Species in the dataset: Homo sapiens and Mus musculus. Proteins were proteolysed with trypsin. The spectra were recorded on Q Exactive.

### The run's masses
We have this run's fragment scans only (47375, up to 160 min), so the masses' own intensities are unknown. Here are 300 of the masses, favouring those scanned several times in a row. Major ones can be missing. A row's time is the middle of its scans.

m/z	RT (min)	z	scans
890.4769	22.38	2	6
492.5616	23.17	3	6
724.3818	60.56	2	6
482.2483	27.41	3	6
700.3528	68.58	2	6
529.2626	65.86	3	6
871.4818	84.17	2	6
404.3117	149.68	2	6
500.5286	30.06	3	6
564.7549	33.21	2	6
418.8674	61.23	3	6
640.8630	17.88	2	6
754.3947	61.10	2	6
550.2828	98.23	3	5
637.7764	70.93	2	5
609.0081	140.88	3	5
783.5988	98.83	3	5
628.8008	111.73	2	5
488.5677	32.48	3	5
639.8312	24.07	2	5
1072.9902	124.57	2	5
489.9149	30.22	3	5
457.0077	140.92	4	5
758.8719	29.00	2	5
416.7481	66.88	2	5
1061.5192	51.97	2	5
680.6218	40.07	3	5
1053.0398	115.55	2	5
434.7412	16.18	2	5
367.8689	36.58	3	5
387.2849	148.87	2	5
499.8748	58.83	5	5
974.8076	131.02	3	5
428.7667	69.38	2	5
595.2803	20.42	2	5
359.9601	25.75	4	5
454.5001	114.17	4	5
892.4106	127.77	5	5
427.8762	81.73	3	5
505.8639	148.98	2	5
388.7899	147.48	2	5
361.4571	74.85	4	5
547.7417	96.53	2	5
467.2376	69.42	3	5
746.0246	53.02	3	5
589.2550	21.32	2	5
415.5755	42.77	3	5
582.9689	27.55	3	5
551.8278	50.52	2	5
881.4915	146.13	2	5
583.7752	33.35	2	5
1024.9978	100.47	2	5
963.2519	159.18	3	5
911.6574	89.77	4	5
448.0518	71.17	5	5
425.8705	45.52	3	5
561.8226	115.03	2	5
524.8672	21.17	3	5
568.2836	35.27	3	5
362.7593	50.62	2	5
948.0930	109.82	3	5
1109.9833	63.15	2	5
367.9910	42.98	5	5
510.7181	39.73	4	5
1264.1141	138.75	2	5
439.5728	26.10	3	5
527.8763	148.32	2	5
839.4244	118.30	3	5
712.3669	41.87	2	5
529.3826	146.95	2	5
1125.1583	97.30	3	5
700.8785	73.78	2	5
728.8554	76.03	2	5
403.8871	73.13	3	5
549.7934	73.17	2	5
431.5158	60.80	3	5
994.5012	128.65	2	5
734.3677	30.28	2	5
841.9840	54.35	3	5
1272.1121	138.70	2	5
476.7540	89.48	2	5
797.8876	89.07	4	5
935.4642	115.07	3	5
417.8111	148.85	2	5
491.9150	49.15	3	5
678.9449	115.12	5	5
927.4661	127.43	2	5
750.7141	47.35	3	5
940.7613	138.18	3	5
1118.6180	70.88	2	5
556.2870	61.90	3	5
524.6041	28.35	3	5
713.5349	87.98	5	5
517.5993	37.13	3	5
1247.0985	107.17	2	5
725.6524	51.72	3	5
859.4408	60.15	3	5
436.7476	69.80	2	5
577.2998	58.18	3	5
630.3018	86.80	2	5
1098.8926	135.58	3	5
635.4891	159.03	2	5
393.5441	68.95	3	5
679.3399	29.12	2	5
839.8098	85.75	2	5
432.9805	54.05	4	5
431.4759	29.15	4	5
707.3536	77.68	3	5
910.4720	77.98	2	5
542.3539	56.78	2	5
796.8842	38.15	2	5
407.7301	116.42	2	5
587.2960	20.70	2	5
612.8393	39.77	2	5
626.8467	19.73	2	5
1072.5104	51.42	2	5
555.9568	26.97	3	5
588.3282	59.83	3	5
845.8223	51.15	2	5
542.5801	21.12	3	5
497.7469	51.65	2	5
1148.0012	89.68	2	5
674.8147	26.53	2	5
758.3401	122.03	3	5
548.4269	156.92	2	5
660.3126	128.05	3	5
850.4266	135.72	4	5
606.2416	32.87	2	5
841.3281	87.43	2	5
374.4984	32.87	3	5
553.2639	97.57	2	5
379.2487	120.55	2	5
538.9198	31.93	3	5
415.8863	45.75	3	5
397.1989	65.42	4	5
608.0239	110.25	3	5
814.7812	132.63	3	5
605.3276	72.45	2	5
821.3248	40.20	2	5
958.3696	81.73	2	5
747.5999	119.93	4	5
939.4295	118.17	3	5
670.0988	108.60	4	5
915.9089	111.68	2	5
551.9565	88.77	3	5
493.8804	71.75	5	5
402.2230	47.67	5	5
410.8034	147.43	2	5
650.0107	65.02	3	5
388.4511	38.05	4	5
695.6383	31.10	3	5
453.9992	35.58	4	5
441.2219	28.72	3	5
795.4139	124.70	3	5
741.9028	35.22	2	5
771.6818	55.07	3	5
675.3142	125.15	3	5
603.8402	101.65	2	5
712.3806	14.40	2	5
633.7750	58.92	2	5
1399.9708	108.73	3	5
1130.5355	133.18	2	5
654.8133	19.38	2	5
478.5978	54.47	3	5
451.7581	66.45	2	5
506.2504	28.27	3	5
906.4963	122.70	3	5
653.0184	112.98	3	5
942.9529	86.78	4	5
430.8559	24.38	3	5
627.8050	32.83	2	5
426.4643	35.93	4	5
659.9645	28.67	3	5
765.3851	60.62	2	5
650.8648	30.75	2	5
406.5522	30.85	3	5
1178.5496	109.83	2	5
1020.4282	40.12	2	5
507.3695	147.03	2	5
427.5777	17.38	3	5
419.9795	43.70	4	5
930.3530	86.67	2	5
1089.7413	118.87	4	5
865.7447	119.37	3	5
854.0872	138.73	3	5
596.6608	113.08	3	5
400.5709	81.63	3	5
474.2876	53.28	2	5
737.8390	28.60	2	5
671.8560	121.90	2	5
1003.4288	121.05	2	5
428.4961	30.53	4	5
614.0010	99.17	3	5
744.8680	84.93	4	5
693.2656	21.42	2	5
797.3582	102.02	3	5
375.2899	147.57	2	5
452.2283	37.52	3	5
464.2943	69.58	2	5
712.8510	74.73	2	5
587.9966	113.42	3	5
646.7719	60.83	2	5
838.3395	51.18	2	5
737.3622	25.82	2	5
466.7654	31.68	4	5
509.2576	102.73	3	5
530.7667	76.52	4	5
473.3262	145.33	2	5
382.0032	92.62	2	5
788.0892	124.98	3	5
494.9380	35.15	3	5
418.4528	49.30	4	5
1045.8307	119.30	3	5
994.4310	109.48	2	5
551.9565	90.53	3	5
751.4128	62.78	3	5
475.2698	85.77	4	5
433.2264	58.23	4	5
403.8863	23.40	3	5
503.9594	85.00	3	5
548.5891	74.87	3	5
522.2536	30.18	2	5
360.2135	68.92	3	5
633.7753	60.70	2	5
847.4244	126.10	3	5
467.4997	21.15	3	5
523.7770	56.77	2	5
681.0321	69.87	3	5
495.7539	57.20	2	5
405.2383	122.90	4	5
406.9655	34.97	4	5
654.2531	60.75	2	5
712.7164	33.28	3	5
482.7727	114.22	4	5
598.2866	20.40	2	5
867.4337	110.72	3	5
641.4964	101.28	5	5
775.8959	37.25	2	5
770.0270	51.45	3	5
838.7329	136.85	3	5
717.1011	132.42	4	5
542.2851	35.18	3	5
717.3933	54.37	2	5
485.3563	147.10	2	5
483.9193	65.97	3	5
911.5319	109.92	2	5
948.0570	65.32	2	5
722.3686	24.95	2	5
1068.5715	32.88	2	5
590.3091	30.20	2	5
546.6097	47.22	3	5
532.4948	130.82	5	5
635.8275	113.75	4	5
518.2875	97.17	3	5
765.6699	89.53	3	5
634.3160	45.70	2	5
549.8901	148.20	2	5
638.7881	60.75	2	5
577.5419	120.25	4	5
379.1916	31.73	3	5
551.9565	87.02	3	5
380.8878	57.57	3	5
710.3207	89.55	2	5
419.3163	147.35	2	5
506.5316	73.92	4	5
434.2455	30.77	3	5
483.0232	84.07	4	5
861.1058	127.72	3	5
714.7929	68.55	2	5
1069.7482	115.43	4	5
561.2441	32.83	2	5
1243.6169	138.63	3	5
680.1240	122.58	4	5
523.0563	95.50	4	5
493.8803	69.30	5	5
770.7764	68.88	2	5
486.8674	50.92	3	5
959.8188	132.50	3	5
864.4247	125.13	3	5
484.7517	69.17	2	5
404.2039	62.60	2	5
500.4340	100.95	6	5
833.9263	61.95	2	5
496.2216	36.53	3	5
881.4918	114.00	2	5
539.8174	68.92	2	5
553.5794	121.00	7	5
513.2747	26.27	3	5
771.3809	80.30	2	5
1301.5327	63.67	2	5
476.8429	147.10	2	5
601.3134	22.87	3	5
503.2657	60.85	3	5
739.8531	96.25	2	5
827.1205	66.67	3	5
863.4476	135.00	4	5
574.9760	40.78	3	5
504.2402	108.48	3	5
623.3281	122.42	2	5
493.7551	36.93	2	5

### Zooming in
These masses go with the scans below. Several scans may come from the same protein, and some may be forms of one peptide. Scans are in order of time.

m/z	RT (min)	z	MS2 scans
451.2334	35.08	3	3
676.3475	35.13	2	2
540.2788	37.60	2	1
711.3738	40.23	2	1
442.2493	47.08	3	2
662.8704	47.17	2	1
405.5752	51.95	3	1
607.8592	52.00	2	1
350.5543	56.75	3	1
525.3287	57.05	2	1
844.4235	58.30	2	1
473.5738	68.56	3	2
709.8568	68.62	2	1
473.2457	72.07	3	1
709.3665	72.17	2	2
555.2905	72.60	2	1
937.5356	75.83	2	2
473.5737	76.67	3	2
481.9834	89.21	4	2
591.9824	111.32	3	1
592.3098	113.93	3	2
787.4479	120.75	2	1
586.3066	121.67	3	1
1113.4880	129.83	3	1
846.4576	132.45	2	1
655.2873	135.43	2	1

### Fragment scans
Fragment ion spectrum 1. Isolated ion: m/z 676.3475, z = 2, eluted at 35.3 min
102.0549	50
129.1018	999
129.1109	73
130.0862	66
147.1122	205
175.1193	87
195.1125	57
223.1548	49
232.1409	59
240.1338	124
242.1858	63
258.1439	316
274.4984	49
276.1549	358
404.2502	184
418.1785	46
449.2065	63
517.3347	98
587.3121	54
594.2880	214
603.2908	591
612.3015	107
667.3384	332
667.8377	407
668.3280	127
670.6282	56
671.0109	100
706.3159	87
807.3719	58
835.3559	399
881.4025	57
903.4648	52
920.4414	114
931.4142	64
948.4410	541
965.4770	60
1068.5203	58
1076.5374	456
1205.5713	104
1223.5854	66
Top candidate: RYEEQELKEK (prob. 99%)
Protein: Zinc finger CCCH domain-containing protein 13 (ZC3H13, Q5T200, Homo sapiens)
Labelled peaks:
* 147.11 = y1
* 276.15 = y2
* 404.25 = y3
* 517.33 = y4
* 903.46 = y7
* 449.21 = b3
* 706.32 = b5
* 835.36 = b6
* 418.18 = b6^2+
* 948.44 = b7
* 1076.54 = b8
* 1205.57 = b9
* 603.29 = b9^2+
* 129.10 = y1-18
* 130.09 = y1-17
* 258.14 = y2-18
* 931.41 = b7-17
* 594.29 = b9-18^2+
* 129.11 = a1
* 920.44 = a7
* 667.34 = precursor-18^2+
* 667.84 = precursor-17^2+
* 242.19 = int LK
* 102.05 = immonium E

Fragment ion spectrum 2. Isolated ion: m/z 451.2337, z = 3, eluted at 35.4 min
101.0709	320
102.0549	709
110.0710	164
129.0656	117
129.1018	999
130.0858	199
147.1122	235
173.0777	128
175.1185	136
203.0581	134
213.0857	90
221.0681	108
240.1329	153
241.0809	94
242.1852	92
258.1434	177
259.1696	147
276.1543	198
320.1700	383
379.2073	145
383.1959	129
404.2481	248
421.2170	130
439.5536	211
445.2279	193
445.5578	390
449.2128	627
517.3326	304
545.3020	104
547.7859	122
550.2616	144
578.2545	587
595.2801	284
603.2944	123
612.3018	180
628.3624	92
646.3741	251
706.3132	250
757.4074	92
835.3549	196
Same neutral mass as scan 1, in a different charge state and at about the same time. Recurring here: scan 1's b3, b5, b6, b9^2+, y1, y2, y3 and y4.
Top candidate: RYEEQELKEK (prob. 99%)
Protein: Zinc finger CCCH domain-containing protein 13 (ZC3H13, Q5T200, Homo sapiens)
Labelled peaks:
* 147.11 = y1
* 276.15 = y2
* 404.25 = y3
* 517.33 = y4
* 259.17 = y4^2+
* 646.37 = y5
* 320.17 = b2
* 449.21 = b3
* 578.25 = b4
* 706.31 = b5
* 835.35 = b6
* 603.29 = b9^2+
* 129.10 = y1-18
* 130.09 = y1-17
* 258.14 = y2-18
* 628.36 = y5-18
* 757.41 = y6-17
* 379.21 = y6-17^2+
* 421.22 = a3
* 550.26 = a4
* 445.23 = precursor-18^3+
* 445.56 = precursor-17^3+
* 242.19 = int LK
* 101.07 = immonium Q
* 102.05 = immonium E

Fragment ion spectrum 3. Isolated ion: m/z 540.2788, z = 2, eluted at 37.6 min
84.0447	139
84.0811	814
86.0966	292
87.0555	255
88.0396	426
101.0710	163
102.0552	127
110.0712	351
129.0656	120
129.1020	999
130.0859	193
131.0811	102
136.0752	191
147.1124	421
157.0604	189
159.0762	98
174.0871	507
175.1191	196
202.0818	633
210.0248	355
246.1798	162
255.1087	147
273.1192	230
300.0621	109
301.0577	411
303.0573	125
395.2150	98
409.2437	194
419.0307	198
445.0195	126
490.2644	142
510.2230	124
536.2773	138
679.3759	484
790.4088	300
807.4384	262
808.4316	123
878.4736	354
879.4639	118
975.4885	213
Top candidate: NSAQGNVYVK (prob. 99%)
Protein: RNA-binding protein 39 (RBM39, Q14498, Homo sapiens)
Labelled peaks:
* 147.11 = y1
* 246.18 = y2
* 409.24 = y3
* 679.38 = y6
* 807.44 = y7
* 878.47 = y8
* 202.08 = b2
* 273.12 = b3
* 129.10 = y1-18
* 130.09 = y1-17
* 790.41 = y7-17
* 255.11 = b3-18
* 87.06 = a1
* 174.09 = a2
* 131.08 = int SA-28
* 159.08 = int SA
* 84.04 = immonium Q-17
* 84.08 = immonium K-17
* 101.07 = immonium Q
* 136.08 = immonium Y

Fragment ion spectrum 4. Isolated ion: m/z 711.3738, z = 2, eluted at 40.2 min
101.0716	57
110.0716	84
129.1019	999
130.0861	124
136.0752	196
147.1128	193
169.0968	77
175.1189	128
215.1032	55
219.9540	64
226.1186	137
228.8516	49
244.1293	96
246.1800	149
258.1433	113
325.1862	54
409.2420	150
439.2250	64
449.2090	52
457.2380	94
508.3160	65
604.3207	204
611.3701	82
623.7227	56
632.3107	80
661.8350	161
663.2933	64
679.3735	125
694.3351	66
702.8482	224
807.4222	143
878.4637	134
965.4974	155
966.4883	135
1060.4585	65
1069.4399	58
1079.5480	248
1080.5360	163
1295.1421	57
Against scan 3, the neutral mass is about 342.19 Da heavier. Recurring here: scan 3's y1, y2, y3, y6, y7 and y8.
Top candidate: VDKNSAQGNVYVK (prob. 99%)
Protein: RNA-binding protein 39 (RBM39, Q14498, Homo sapiens)
Labelled peaks:
* 147.11 = y1
* 246.18 = y2
* 409.24 = y3
* 508.32 = y4
* 679.37 = y6
* 807.42 = y7
* 878.46 = y8
* 965.50 = y9
* 1079.55 = y10
* 604.32 = y11^2+
* 661.84 = y12^2+
* 215.10 = b2
* 457.24 = b4
* 129.10 = y1-18
* 130.09 = y1-17
* 325.19 = b3-18
* 439.23 = b4-18
* 449.21 = b9-17^2+
* 702.85 = precursor-17^2+
* 244.13 = int DK
* 101.07 = immonium Q
* 136.08 = immonium Y

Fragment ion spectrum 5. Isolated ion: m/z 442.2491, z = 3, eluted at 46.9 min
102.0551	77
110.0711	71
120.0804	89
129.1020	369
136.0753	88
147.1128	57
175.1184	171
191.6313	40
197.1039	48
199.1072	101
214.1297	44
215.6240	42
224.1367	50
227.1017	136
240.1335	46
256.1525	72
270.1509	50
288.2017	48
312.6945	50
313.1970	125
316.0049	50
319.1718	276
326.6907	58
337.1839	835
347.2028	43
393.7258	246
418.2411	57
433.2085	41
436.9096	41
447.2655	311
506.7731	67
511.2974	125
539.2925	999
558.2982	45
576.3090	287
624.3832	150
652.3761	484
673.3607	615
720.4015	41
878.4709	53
Top candidate: GRVPELPEKGSR (prob. 99%)
Protein: Zinc finger CCCH domain-containing protein 13 (ZC3H13, Q5T200, Homo sapiens)
Labelled peaks:
* 175.12 = y1
* 319.17 = y3
* 447.27 = y4
* 224.14 = y4^2+
* 576.31 = y5
* 673.36 = y6
* 337.18 = y6^2+
* 393.73 = y7^2+
* 506.77 = y9^2+
* 214.13 = b2
* 313.20 = b3
* 539.29 = b5
* 270.15 = b5^2+
* 652.38 = b6
* 326.69 = b6^2+
* 878.47 = b8
* 215.62 = y4-17^2+
* 558.30 = y5-18
* 197.10 = b2-17
* 511.30 = a5
* 624.38 = a6
* 199.11 = int PE-28
* 227.10 = int PE
* 102.06 = immonium E

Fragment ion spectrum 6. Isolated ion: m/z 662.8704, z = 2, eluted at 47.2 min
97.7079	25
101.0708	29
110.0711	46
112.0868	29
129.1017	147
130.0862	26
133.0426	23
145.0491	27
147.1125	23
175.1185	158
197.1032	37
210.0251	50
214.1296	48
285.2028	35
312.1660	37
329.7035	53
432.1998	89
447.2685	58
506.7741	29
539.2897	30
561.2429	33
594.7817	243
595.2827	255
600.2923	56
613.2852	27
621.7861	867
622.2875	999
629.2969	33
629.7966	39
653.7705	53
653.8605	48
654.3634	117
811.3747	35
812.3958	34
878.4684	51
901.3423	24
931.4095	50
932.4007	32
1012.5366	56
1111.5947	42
The same neutral mass as scan 5, at another charge and at about the same time. Recurring here: that scan's b2, b5, b8, y1, y4 and y9^2+.
Top candidate: GRVPELPEKGSR (prob. 90%)
Protein: Zinc finger CCCH domain-containing protein 13 (ZC3H13, Q5T200, Homo sapiens)
Labelled peaks:
* 175.12 = y1
* 447.27 = y4
* 1012.54 = y9
* 506.77 = y9^2+
* 1111.59 = y10
* 214.13 = b2
* 539.29 = b5
* 878.47 = b8
* 197.10 = b2-17
* 285.20 = a3
* 653.86 = precursor-18^2+
* 654.36 = precursor-17^2+
* 112.09 = immonium R-17

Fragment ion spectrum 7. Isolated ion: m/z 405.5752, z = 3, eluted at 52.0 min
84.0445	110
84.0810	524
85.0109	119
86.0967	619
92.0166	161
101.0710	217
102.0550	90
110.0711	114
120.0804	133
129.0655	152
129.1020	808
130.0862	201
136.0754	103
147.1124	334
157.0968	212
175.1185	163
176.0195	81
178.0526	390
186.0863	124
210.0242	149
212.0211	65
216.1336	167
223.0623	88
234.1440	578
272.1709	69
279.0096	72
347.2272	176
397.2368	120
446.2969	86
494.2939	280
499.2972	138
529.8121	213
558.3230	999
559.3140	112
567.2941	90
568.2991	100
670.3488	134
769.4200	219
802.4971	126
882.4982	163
Top candidate: VGAGQDKIVISK (prob. 99%)
Protein: Transcription initiation factor TFIID subunit 3 (TAF3, Q5VWG9, Homo sapiens)
Labelled peaks:
* 147.11 = y1
* 234.14 = y2
* 347.23 = y3
* 446.30 = y4
* 802.50 = y7
* 494.29 = y9^2+
* 529.81 = y10^2+
* 558.32 = y11^2+
* 157.10 = b2
* 769.42 = b8
* 130.09 = y1-17
* 216.13 = y2-18
* 129.10 = a2
* 129.07 = int GA
* 186.09 = int GQ
* 84.04 = immonium Q-17
* 84.08 = immonium K-17
* 86.10 = immonium L/I
* 101.07 = immonium Q

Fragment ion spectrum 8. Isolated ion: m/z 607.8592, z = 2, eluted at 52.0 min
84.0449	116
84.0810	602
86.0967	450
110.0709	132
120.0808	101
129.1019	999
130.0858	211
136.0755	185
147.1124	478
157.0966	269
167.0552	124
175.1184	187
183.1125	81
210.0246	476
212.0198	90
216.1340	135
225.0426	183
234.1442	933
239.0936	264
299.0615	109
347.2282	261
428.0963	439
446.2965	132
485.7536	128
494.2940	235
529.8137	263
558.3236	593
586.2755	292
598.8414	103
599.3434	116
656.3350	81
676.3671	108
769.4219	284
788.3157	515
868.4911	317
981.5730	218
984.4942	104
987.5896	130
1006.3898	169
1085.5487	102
Same neutral mass as scan 7, at another charge and at about the same time. Shared peaks include that scan's b8, y1, y2, y3, y4, y9^2+, y10^2+ and y11^2+.
Top candidate: VGAGQDKIVISK (prob. 99%)
Protein: Transcription initiation factor TFIID subunit 3 (TAF3, Q5VWG9, Homo sapiens)
Labelled peaks:
* 147.11 = y1
* 234.14 = y2
* 347.23 = y3
* 446.30 = y4
* 987.59 = y9
* 494.29 = y9^2+
* 529.81 = y10^2+
* 558.32 = y11^2+
* 157.10 = b2
* 656.34 = b7
* 769.42 = b8
* 868.49 = b9
* 981.57 = b10
* 130.09 = y1-17
* 216.13 = y2-18
* 129.10 = a2
* 599.34 = precursor-17^2+
* 84.04 = immonium Q-17
* 84.08 = immonium K-17
* 86.10 = immonium L/I

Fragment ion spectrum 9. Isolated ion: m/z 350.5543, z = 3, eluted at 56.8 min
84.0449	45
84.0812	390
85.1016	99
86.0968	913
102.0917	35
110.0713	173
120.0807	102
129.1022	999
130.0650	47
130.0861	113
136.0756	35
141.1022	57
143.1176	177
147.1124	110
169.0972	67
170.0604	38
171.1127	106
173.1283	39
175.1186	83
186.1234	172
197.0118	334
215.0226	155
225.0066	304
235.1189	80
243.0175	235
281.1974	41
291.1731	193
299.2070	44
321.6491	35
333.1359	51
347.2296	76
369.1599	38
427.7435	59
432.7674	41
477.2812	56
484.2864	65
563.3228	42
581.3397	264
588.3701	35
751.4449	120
Top candidate: GKIGLPHSIK (prob. 99%)
Protein: RNA-binding protein 39 (RBM39, Q14498, Homo sapiens)
Labelled peaks:
* 147.11 = y1
* 347.23 = y3
* 484.29 = y4
* 581.34 = y5
* 291.17 = y5^2+
* 751.44 = y7
* 432.77 = y8^2+
* 186.12 = b2
* 299.21 = b3
* 129.10 = y1-18
* 130.09 = y1-17
* 563.32 = y5-18
* 169.10 = b2-17
* 281.20 = b3-18
* 141.10 = b3-18^2+
* 143.12 = int IG-28
* 171.11 = int IG
* 235.12 = int PH
* 84.08 = immonium K-17
* 86.10 = immonium L/I
* 110.07 = immonium H

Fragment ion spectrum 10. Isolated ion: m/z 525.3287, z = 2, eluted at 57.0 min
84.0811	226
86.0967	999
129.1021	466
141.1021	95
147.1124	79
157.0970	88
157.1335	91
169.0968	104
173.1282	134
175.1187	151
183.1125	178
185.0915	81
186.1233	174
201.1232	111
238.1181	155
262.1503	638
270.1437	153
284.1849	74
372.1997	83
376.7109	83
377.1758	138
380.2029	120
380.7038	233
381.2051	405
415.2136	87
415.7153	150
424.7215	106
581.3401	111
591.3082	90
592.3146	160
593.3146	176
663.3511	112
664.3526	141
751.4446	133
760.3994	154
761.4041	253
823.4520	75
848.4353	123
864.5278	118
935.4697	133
Same neutral mass as scan 9, in a different charge state and at about the same time. The peaks in common include scan 9's b2, y1, y5 and y7.
Top candidate: GKIGLPHSIK (prob. 90%)
Protein: RNA-binding protein 39 (RBM39, Q14498, Homo sapiens)
Labelled peaks:
* 147.11 = y1
* 581.34 = y5
* 751.44 = y7
* 864.53 = y8
* 186.12 = b2
* 129.10 = y1-18
* 169.10 = b2-17
* 84.08 = immonium K-17
* 86.10 = immonium L/I

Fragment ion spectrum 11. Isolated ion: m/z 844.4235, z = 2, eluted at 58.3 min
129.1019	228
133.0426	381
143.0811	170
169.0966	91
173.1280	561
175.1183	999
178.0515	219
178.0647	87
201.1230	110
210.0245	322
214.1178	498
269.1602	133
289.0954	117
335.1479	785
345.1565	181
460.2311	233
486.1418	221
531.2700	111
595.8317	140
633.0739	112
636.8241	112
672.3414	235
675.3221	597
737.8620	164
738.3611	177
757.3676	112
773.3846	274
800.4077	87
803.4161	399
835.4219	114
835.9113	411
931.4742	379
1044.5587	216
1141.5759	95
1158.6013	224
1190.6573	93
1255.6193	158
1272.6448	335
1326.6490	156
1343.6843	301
Top candidate: AAAMANNLQKGSAGPMR (prob. 99%)
Protein: RNA-binding protein 39 (RBM39, Q14498, Homo sapiens)
Labelled peaks:
* 175.12 = y1
* 460.23 = y4
* 531.27 = y5
* 675.32 = y7
* 803.42 = y8
* 931.47 = y9
* 1044.56 = y10
* 1158.60 = y11
* 1272.64 = y12
* 636.82 = y12^2+
* 1343.68 = y13
* 672.34 = y13^2+
* 737.86 = y14^2+
* 773.38 = y15^2+
* 143.08 = b2
* 214.12 = b3
* 345.16 = b4
* 757.37 = b8
* 1141.58 = y11-17
* 1255.62 = y12-17
* 1326.65 = y13-17
* 835.42 = precursor-18^2+
* 835.91 = precursor-17^2+
* 738.36 = y14^2+ isotope

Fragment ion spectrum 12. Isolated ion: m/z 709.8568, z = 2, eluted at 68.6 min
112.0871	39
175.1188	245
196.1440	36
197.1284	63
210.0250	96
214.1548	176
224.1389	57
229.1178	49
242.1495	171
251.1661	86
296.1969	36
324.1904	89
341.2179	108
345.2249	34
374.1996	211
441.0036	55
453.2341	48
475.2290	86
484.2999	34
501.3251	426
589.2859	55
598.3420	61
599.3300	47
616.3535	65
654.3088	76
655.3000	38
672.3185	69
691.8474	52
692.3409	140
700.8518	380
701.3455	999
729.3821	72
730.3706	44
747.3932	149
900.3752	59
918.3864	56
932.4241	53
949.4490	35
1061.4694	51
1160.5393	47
Top candidate: QLVESDMN(+0.98)GLRR (prob. 99%)
Labelled peaks:
* 175.12 = y1
* 501.33 = y4
* 616.35 = y5
* 747.39 = y6
* 374.20 = y6^2+
* 949.45 = y8
* 475.23 = y8^2+
* 589.29 = y10^2+
* 242.15 = b2
* 341.22 = b3
* 672.32 = b6
* 918.39 = b8
* 484.30 = y4-17
* 599.33 = y5-17
* 730.37 = y6-17
* 932.42 = y8-17
* 1061.47 = y9-17
* 1160.54 = y10-17
* 224.14 = b2-18
* 324.19 = b3-17
* 453.23 = b4-17
* 654.31 = b6-18
* 900.38 = b8-18
* 214.15 = a2
* 700.85 = precursor-18^2+
* 701.35 = precursor-17^2+
* 229.12 = int VE
* 112.09 = immonium R-17

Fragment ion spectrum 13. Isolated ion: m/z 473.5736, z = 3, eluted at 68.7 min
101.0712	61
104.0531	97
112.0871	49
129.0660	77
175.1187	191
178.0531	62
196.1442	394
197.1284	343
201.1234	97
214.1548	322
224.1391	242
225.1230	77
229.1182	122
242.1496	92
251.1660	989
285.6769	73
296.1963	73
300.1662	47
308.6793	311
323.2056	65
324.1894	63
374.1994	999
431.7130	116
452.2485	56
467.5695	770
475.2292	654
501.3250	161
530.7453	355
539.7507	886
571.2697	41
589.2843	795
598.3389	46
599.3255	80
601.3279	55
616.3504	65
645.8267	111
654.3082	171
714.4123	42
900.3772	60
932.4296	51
The same neutral mass as scan 12, in a different charge state and at about the same time. The peaks in common include that scan's b2, y1, y4, y5, y6^2+, y8^2+ and y10^2+.
Top candidate: QLVESDMN(+0.98)GLRR (prob. 99%)
Labelled peaks:
* 175.12 = y1
* 501.33 = y4
* 251.17 = y4^2+
* 616.35 = y5
* 308.68 = y5^2+
* 374.20 = y6^2+
* 431.71 = y7^2+
* 475.23 = y8^2+
* 539.75 = y9^2+
* 589.28 = y10^2+
* 645.83 = y11^2+
* 242.15 = b2
* 599.33 = y5-17
* 300.17 = y5-17^2+
* 932.43 = y8-17
* 530.75 = y9-18^2+
* 224.14 = b2-18
* 225.12 = b2-17
* 323.21 = b3-18
* 324.19 = b3-17
* 452.25 = b4-18
* 654.31 = b6-18
* 900.38 = b8-18
* 101.07 = a1
* 214.15 = a2
* 467.57 = precursor-18^3+
* 201.12 = int VE-28
* 229.12 = int VE
* 104.05 = immonium M
* 112.09 = immonium R-17

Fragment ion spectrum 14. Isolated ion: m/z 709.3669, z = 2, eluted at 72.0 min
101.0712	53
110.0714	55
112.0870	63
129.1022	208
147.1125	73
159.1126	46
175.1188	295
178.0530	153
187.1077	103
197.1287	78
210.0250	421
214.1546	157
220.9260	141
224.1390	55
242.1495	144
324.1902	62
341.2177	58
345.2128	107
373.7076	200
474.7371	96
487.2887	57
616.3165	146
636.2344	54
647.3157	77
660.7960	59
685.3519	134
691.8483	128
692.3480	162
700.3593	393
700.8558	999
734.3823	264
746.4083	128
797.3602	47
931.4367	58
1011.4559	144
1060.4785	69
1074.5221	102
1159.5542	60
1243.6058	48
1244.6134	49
Relative to scan 13, the neutral mass is about 0.98 Da lighter. Recurring here: that scan's b2 and y1. Moved by the same mass, divided by the ion's charge: that scan's y6^2+ to 373.71, y8^2+ to 474.74.
Top candidate: QLVESDMNGLRR (prob. 90%)
Labelled peaks:
* 175.12 = y1
* 746.41 = y6
* 373.71 = y6^2+
* 474.74 = y8^2+
* 242.15 = b2
* 341.22 = b3
* 1243.61 = b11
* 931.44 = y8-17
* 1060.48 = y9-17
* 1159.55 = y10-17
* 224.14 = b2-18
* 324.19 = b3-17
* 101.07 = a1
* 214.15 = a2
* 700.36 = precursor-18^2+
* 700.86 = precursor-17^2+
* 112.09 = immonium R-17
* 1244.61 = b11 isotope

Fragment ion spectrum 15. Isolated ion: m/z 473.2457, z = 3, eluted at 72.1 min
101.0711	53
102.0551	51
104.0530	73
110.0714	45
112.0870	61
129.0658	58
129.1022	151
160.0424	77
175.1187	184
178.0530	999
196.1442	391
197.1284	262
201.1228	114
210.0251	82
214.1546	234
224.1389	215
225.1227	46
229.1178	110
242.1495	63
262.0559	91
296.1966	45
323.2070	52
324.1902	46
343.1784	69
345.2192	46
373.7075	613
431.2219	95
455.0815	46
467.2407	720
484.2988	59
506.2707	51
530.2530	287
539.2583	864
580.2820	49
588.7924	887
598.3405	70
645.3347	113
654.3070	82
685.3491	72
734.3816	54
Same neutral mass as scan 14, in a different charge state and at about the same time. Shared peaks include that scan's b2, y1 and y6^2+.
Top candidate: QLVESDMNGLRR (prob. 99%)
Labelled peaks:
* 175.12 = y1
* 373.71 = y6^2+
* 431.22 = y7^2+
* 539.26 = y9^2+
* 588.79 = y10^2+
* 645.33 = y11^2+
* 242.15 = b2
* 484.30 = y4-17
* 598.34 = y5-17
* 530.25 = y9-18^2+
* 580.28 = y10-17^2+
* 224.14 = b2-18
* 225.12 = b2-17
* 323.21 = b3-18
* 324.19 = b3-17
* 654.31 = b6-18
* 101.07 = a1
* 214.15 = a2
* 467.24 = precursor-18^3+
* 201.12 = int VE-28
* 229.12 = int VE
* 102.06 = immonium E
* 104.05 = immonium M
* 112.09 = immonium R-17

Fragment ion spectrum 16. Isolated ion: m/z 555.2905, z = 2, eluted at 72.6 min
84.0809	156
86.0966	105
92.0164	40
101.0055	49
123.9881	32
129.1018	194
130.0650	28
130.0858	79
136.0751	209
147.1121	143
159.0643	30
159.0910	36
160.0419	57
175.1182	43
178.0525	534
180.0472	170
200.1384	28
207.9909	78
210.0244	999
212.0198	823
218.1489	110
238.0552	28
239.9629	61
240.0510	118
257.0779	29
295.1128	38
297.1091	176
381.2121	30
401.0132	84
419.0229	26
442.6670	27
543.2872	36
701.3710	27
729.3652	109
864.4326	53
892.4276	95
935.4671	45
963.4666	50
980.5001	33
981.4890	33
Top candidate: GRDLTWYAK (prob. 99%)
Protein: Multiple myeloma tumor-associated protein 2 (MMTAG2, Q9BU76, Homo sapiens)
Labelled peaks:
* 147.11 = y1
* 218.15 = y2
* 381.21 = y3
* 543.29 = b5
* 729.37 = b6
* 892.43 = b7
* 963.47 = b8
* 129.10 = y1-18
* 130.09 = y1-17
* 200.14 = y2-18
* 701.37 = a6
* 864.43 = a7
* 935.47 = a8
* 84.08 = immonium K-17
* 86.10 = immonium L/I
* 136.08 = immonium Y
* 159.09 = immonium W

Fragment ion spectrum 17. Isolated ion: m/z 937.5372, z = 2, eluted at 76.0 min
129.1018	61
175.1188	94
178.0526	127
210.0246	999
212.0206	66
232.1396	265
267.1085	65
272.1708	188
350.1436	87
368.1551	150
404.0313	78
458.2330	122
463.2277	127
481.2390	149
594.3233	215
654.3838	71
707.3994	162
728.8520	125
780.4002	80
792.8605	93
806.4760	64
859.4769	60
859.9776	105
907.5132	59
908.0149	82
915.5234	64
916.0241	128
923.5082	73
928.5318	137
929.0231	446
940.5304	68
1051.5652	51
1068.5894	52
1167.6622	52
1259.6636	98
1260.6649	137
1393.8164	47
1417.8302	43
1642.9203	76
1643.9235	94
Top candidate: (+42.01)-SHTILLVQPTKRPEGR (prob. 99%)
Protein: Enhancer of rudimentary homolog (ERH, P84090, Homo sapiens)
Labelled peaks:
* 175.12 = y1
* 232.14 = y2
* 458.23 = y4
* 940.53 = y8
* 1068.59 = y9
* 1167.66 = y10
* 1393.82 = y12
* 267.11 = b2
* 368.16 = b3
* 481.24 = b4
* 594.32 = b5
* 806.48 = b7
* 1642.92 = b14
* 923.51 = y8-17
* 1051.57 = y9-17
* 350.14 = b3-18
* 463.23 = b4-18
* 928.53 = precursor-18^2+
* 929.02 = precursor-17^2+
* 1643.92 = b14 isotope

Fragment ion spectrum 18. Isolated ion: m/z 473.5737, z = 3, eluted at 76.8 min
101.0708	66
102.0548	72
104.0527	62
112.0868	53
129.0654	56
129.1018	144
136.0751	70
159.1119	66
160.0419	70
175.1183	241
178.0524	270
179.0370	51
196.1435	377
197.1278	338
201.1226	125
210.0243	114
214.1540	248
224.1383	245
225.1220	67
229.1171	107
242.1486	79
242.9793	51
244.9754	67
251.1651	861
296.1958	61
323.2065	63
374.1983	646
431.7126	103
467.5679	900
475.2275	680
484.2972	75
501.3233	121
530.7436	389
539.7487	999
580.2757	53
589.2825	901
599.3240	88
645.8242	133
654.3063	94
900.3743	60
The same neutral mass as scan 12, in a different charge state, but 8 min later. Recurring here: scan 12's b2, y1, y4, y6^2+, y8^2+ and y10^2+.
Top candidate: QLVESDMN(+0.98)GLRR (prob. 99%)
Labelled peaks:
* 175.12 = y1
* 501.32 = y4
* 251.17 = y4^2+
* 374.20 = y6^2+
* 431.71 = y7^2+
* 475.23 = y8^2+
* 539.75 = y9^2+
* 589.28 = y10^2+
* 645.82 = y11^2+
* 242.15 = b2
* 484.30 = y4-17
* 599.32 = y5-17
* 530.74 = y9-18^2+
* 580.28 = y10-18^2+
* 224.14 = b2-18
* 225.12 = b2-17
* 323.21 = b3-18
* 654.31 = b6-18
* 900.37 = b8-18
* 101.07 = a1
* 214.15 = a2
* 467.57 = precursor-18^3+
* 201.12 = int VE-28
* 229.12 = int VE
* 102.05 = immonium E
* 104.05 = immonium M
* 112.09 = immonium R-17

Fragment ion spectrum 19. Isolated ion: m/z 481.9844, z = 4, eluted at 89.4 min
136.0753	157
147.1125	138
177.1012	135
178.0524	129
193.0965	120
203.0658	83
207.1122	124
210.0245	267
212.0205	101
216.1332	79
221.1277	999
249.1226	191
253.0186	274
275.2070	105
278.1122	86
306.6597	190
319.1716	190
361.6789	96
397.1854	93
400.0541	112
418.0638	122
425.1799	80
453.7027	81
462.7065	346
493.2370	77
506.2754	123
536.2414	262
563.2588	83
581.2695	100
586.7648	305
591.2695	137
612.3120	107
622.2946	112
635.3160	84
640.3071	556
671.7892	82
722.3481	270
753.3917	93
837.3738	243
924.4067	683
Top candidate: SKGYGFITFSDSEC(+57.02)AKK (prob. 99%)
Protein: RNA-binding protein 39 (RBM39, Q14498, Homo sapiens)
Labelled peaks:
* 147.11 = y1
* 275.21 = y2
* 506.28 = y4
* 635.32 = y5
* 722.35 = y6
* 361.68 = y6^2+
* 837.37 = y7
* 924.41 = y8
* 462.71 = y8^2+
* 536.24 = y9^2+
* 586.76 = y10^2+
* 216.13 = b2
* 493.24 = b5
* 640.31 = b6
* 753.39 = b7
* 453.70 = y8-18^2+
* 622.29 = b6-18
* 612.31 = a6
* 203.07 = int SD
* 221.13 = int TF-28
* 249.12 = int TF
* 278.11 = int GYG
* 425.18 = int GYGF
* 136.08 = immonium Y

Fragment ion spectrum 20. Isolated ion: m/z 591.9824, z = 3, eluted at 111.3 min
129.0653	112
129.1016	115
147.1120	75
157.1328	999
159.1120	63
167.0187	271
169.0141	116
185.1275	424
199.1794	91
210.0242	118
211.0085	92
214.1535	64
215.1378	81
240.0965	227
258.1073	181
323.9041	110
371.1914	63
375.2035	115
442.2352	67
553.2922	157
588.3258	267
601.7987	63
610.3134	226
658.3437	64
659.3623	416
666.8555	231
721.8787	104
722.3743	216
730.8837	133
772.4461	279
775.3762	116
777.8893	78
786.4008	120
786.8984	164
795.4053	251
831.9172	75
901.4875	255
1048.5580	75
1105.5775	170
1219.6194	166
Top candidate: ALEQLNGFELAGRPMK (prob. 99%)
Protein: RNA-binding protein 39 (RBM39, Q14498, Homo sapiens)
Labelled peaks:
* 147.11 = y1
* 375.20 = y3
* 588.33 = y5
* 659.36 = y6
* 772.45 = y7
* 901.49 = y8
* 1048.56 = y9
* 1105.58 = y10
* 553.29 = y10^2+
* 1219.62 = y11
* 610.31 = y11^2+
* 666.86 = y12^2+
* 730.88 = y13^2+
* 795.41 = y14^2+
* 185.13 = b2
* 129.10 = y1-18
* 601.80 = y11-17^2+
* 658.34 = y12-17^2+
* 721.88 = y13-18^2+
* 722.37 = y13-17^2+
* 786.40 = y14-18^2+
* 786.90 = y14-17^2+
* 157.13 = a2
* 129.07 = int AG
* 240.10 = int EQ-18
* 258.11 = int EQ
* 371.19 = int LEQ

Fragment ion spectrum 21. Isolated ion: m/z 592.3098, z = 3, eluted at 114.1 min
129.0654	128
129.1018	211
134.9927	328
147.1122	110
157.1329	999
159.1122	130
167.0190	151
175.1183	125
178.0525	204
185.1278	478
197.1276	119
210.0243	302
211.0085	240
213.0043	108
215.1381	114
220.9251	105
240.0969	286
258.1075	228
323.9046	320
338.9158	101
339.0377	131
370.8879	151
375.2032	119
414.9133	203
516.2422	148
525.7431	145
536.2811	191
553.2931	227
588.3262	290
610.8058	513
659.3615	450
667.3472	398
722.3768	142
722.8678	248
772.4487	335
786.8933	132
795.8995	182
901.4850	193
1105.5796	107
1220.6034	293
Against scan 20, the neutral mass is about 0.98 Da heavier. Recurring here: scan 20's y1, y3, y5, y6, y7, y8, y10 and y10^2+. Moved by the same mass, divided by the ion's charge: scan 20's y11 to 1220.60, y11^2+ to 610.81, y12^2+ to 667.35, y14^2+ to 795.90.
Top candidate: ALEQLN(+0.98)GFELAGRPMK (prob. 99%)
Protein: RNA-binding protein 39 (RBM39, Q14498, Homo sapiens)
Labelled peaks:
* 147.11 = y1
* 375.20 = y3
* 588.33 = y5
* 659.36 = y6
* 772.45 = y7
* 901.49 = y8
* 1105.58 = y10
* 553.29 = y10^2+
* 1220.60 = y11
* 610.81 = y11^2+
* 667.35 = y12^2+
* 795.90 = y14^2+
* 185.13 = b2
* 129.10 = y1-18
* 722.38 = y13-18^2+
* 722.87 = y13-17^2+
* 786.89 = y14-18^2+
* 157.13 = a2
* 129.07 = int AG
* 240.10 = int EQ-18
* 258.11 = int EQ

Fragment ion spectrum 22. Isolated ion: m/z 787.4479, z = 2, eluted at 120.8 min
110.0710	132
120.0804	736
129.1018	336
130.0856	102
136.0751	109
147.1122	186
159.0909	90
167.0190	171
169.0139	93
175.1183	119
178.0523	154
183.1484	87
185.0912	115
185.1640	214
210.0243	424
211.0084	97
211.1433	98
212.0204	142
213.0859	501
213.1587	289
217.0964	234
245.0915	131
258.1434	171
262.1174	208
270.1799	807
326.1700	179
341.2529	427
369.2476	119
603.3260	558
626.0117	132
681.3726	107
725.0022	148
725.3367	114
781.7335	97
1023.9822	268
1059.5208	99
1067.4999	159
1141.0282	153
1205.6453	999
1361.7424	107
Top candidate: VLGVPIIVQASQAEK and a sodium ion in place of a proton (+21.982 Da), position not fixed by the fragments (prob. 40%) / anything else (prob. 60%)
Protein: RNA-binding protein 39 (RBM39, Q14498, Homo sapiens), if the peptide is right
Labelled peaks:
* 147.11 = y1
* 1205.65 = y11
* 603.33 = y11^2+
* 1361.74 = y13
* 681.37 = y13^2+
* 213.16 = b2
* 270.18 = b3
* 369.25 = b4
* 129.10 = y1-18
* 130.09 = y1-17
* 185.16 = a2
* 341.25 = a4

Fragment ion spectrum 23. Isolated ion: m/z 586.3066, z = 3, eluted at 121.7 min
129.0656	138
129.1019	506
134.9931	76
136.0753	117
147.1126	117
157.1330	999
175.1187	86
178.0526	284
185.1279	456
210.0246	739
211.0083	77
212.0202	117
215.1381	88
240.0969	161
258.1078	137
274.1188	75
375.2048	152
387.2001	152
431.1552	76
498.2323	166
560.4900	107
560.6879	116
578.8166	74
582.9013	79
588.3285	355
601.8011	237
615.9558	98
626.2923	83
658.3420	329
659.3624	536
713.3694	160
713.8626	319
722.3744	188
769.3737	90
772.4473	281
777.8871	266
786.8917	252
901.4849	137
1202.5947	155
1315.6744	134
Relative to scan 20, this peptide measures about 17.03 Da lighter. The peaks in common include that scan's b2, y1, y3, y5, y6, y7 and y8. Moved by the same mass, divided by the ion's charge: that scan's y11 to 1202.59, y11^2+ to 601.80, y12^2+ to 658.34, y13^2+ to 722.37, y14^2+ to 786.89.
Top candidate: ALEQLN(-17.03)GFELAGRPMK (prob. 70%) / anything else (prob. 30%)
Protein: RNA-binding protein 39 (RBM39, Q14498, Homo sapiens), if the peptide is right
Labelled peaks:
* 147.11 = y1
* 375.20 = y3
* 588.33 = y5
* 659.36 = y6
* 772.45 = y7
* 901.48 = y8
* 1202.59 = y11
* 601.80 = y11^2+
* 1315.67 = y12
* 658.34 = y12^2+
* 722.37 = y13^2+
* 786.89 = y14^2+
* 185.13 = b2
* 129.10 = y1-18
* 713.37 = y13-18^2+
* 713.86 = y13-17^2+
* 777.89 = y14-18^2+
* 157.13 = a2
* 129.07 = int AG
* 240.10 = int EQ-18
* 258.11 = int EQ
* 431.16 = int N(-17.03)GFE

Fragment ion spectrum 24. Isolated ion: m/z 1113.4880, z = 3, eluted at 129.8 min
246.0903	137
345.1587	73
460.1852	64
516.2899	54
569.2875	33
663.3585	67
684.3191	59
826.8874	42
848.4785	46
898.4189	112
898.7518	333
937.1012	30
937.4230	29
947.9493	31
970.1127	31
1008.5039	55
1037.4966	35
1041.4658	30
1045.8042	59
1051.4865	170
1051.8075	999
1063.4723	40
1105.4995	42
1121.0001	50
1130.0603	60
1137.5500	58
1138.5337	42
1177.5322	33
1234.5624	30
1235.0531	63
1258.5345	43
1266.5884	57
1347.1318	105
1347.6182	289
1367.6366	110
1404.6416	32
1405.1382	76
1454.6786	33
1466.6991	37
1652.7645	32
Top candidate: none found

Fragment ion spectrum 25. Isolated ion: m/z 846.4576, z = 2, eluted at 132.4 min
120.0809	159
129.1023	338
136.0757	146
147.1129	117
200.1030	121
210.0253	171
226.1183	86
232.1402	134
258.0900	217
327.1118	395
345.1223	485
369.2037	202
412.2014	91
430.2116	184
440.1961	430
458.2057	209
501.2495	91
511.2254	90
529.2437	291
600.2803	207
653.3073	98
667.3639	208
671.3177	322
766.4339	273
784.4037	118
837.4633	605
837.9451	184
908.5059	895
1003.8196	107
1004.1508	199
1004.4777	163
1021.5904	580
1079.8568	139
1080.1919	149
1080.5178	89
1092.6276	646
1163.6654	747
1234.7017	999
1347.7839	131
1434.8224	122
Top candidate: C(+57.02)PSIAAAIAAVNALHGR (prob. 99%)
Protein: RNA-binding protein 39 (RBM39, Q14498, Homo sapiens)
Labelled peaks:
* 232.14 = y2
* 369.20 = y3
* 667.36 = y6
* 766.43 = y7
* 837.46 = y8
* 908.51 = y9
* 1021.59 = y10
* 1092.63 = y11
* 1163.67 = y12
* 1234.70 = y13
* 1347.78 = y14
* 1434.82 = y15
* 258.09 = b2
* 345.12 = b3
* 458.21 = b4
* 529.24 = b5
* 600.28 = b6
* 671.32 = b7
* 784.40 = b8
* 327.11 = b3-18
* 440.20 = b4-18
* 653.31 = b7-18
* 430.21 = a4
* 501.25 = a5
* 837.95 = precursor-17^2+

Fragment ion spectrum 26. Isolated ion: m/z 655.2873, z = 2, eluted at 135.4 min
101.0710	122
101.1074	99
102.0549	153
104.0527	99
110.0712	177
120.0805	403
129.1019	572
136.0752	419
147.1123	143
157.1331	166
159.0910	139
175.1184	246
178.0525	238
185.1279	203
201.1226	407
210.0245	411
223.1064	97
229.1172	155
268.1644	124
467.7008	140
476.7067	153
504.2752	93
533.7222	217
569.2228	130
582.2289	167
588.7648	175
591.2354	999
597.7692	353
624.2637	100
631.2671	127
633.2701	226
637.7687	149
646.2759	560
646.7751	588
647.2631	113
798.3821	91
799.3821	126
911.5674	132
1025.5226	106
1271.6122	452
Top candidate: no peptide assigned

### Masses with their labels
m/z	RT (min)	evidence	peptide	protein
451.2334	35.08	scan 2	RYEEQELKEK	ZC3H13
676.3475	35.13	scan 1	RYEEQELKEK	ZC3H13
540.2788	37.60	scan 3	NSAQGNVYVK	RBM39
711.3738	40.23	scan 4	VDKNSAQGNVYVK	RBM39
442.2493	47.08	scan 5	GRVPELPEKGSR	ZC3H13
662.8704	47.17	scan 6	GRVPELPEKGSR	ZC3H13
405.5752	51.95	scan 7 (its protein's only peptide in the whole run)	VGAGQDKIVISK	TAF3 (rests on one peptide)
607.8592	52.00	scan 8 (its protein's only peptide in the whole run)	VGAGQDKIVISK	TAF3 (rests on one peptide)
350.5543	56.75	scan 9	GKIGLPHSIK	RBM39
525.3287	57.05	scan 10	GKIGLPHSIK	RBM39
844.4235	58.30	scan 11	AAAMANNLQKGSAGPMR	RBM39
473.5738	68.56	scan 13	QLVESDMN(+0.98)GLRR	-
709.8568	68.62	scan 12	QLVESDMN(+0.98)GLRR	-
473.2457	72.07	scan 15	QLVESDMNGLRR	-
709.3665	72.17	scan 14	QLVESDMNGLRR	-
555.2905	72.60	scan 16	GRDLTWYAK	MMTAG2
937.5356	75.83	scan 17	(+42.01)-SHTILLVQPTKRPEGR	ERH
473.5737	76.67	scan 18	QLVESDMN(+0.98)GLRR	-
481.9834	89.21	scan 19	SKGYGFITFSDSEC(+57.02)AKK	RBM39
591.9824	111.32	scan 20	ALEQLNGFELAGRPMK	RBM39
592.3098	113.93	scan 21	ALEQLN(+0.98)GFELAGRPMK	RBM39
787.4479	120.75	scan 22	VLGVPIIVQASQAEK and a sodium ion in place of a proton (+21.982 Da), position not fixed by the fragments (only a guess)	RBM39, if the peptide is right
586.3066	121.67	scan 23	ALEQLN(-17.03)GFELAGRPMK (uncertain)	RBM39, if the peptide is right
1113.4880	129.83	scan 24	unknown	-
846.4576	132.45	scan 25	C(+57.02)PSIAAAIAAVNALHGR	RBM39
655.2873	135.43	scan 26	unknown	-

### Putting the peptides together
- Scans 1, 2, 5 and 6: 2 peptides of Zinc finger CCCH domain-containing protein 13 (ZC3H13, Q5T200, Homo sapiens). These scans cover residues 565-576 and 904-913 of its 1668 residues.
- Scans 3, 4, 9, 10, 11, 19, 20, 21 and 25: 7 peptides of RNA-binding protein 39 (RBM39, Q14498, Homo sapiens). These scans cover residues 110-119, 235-251, 290-322 and 465-494 of its 530 residues. Scans 22 and 23 may belong here too.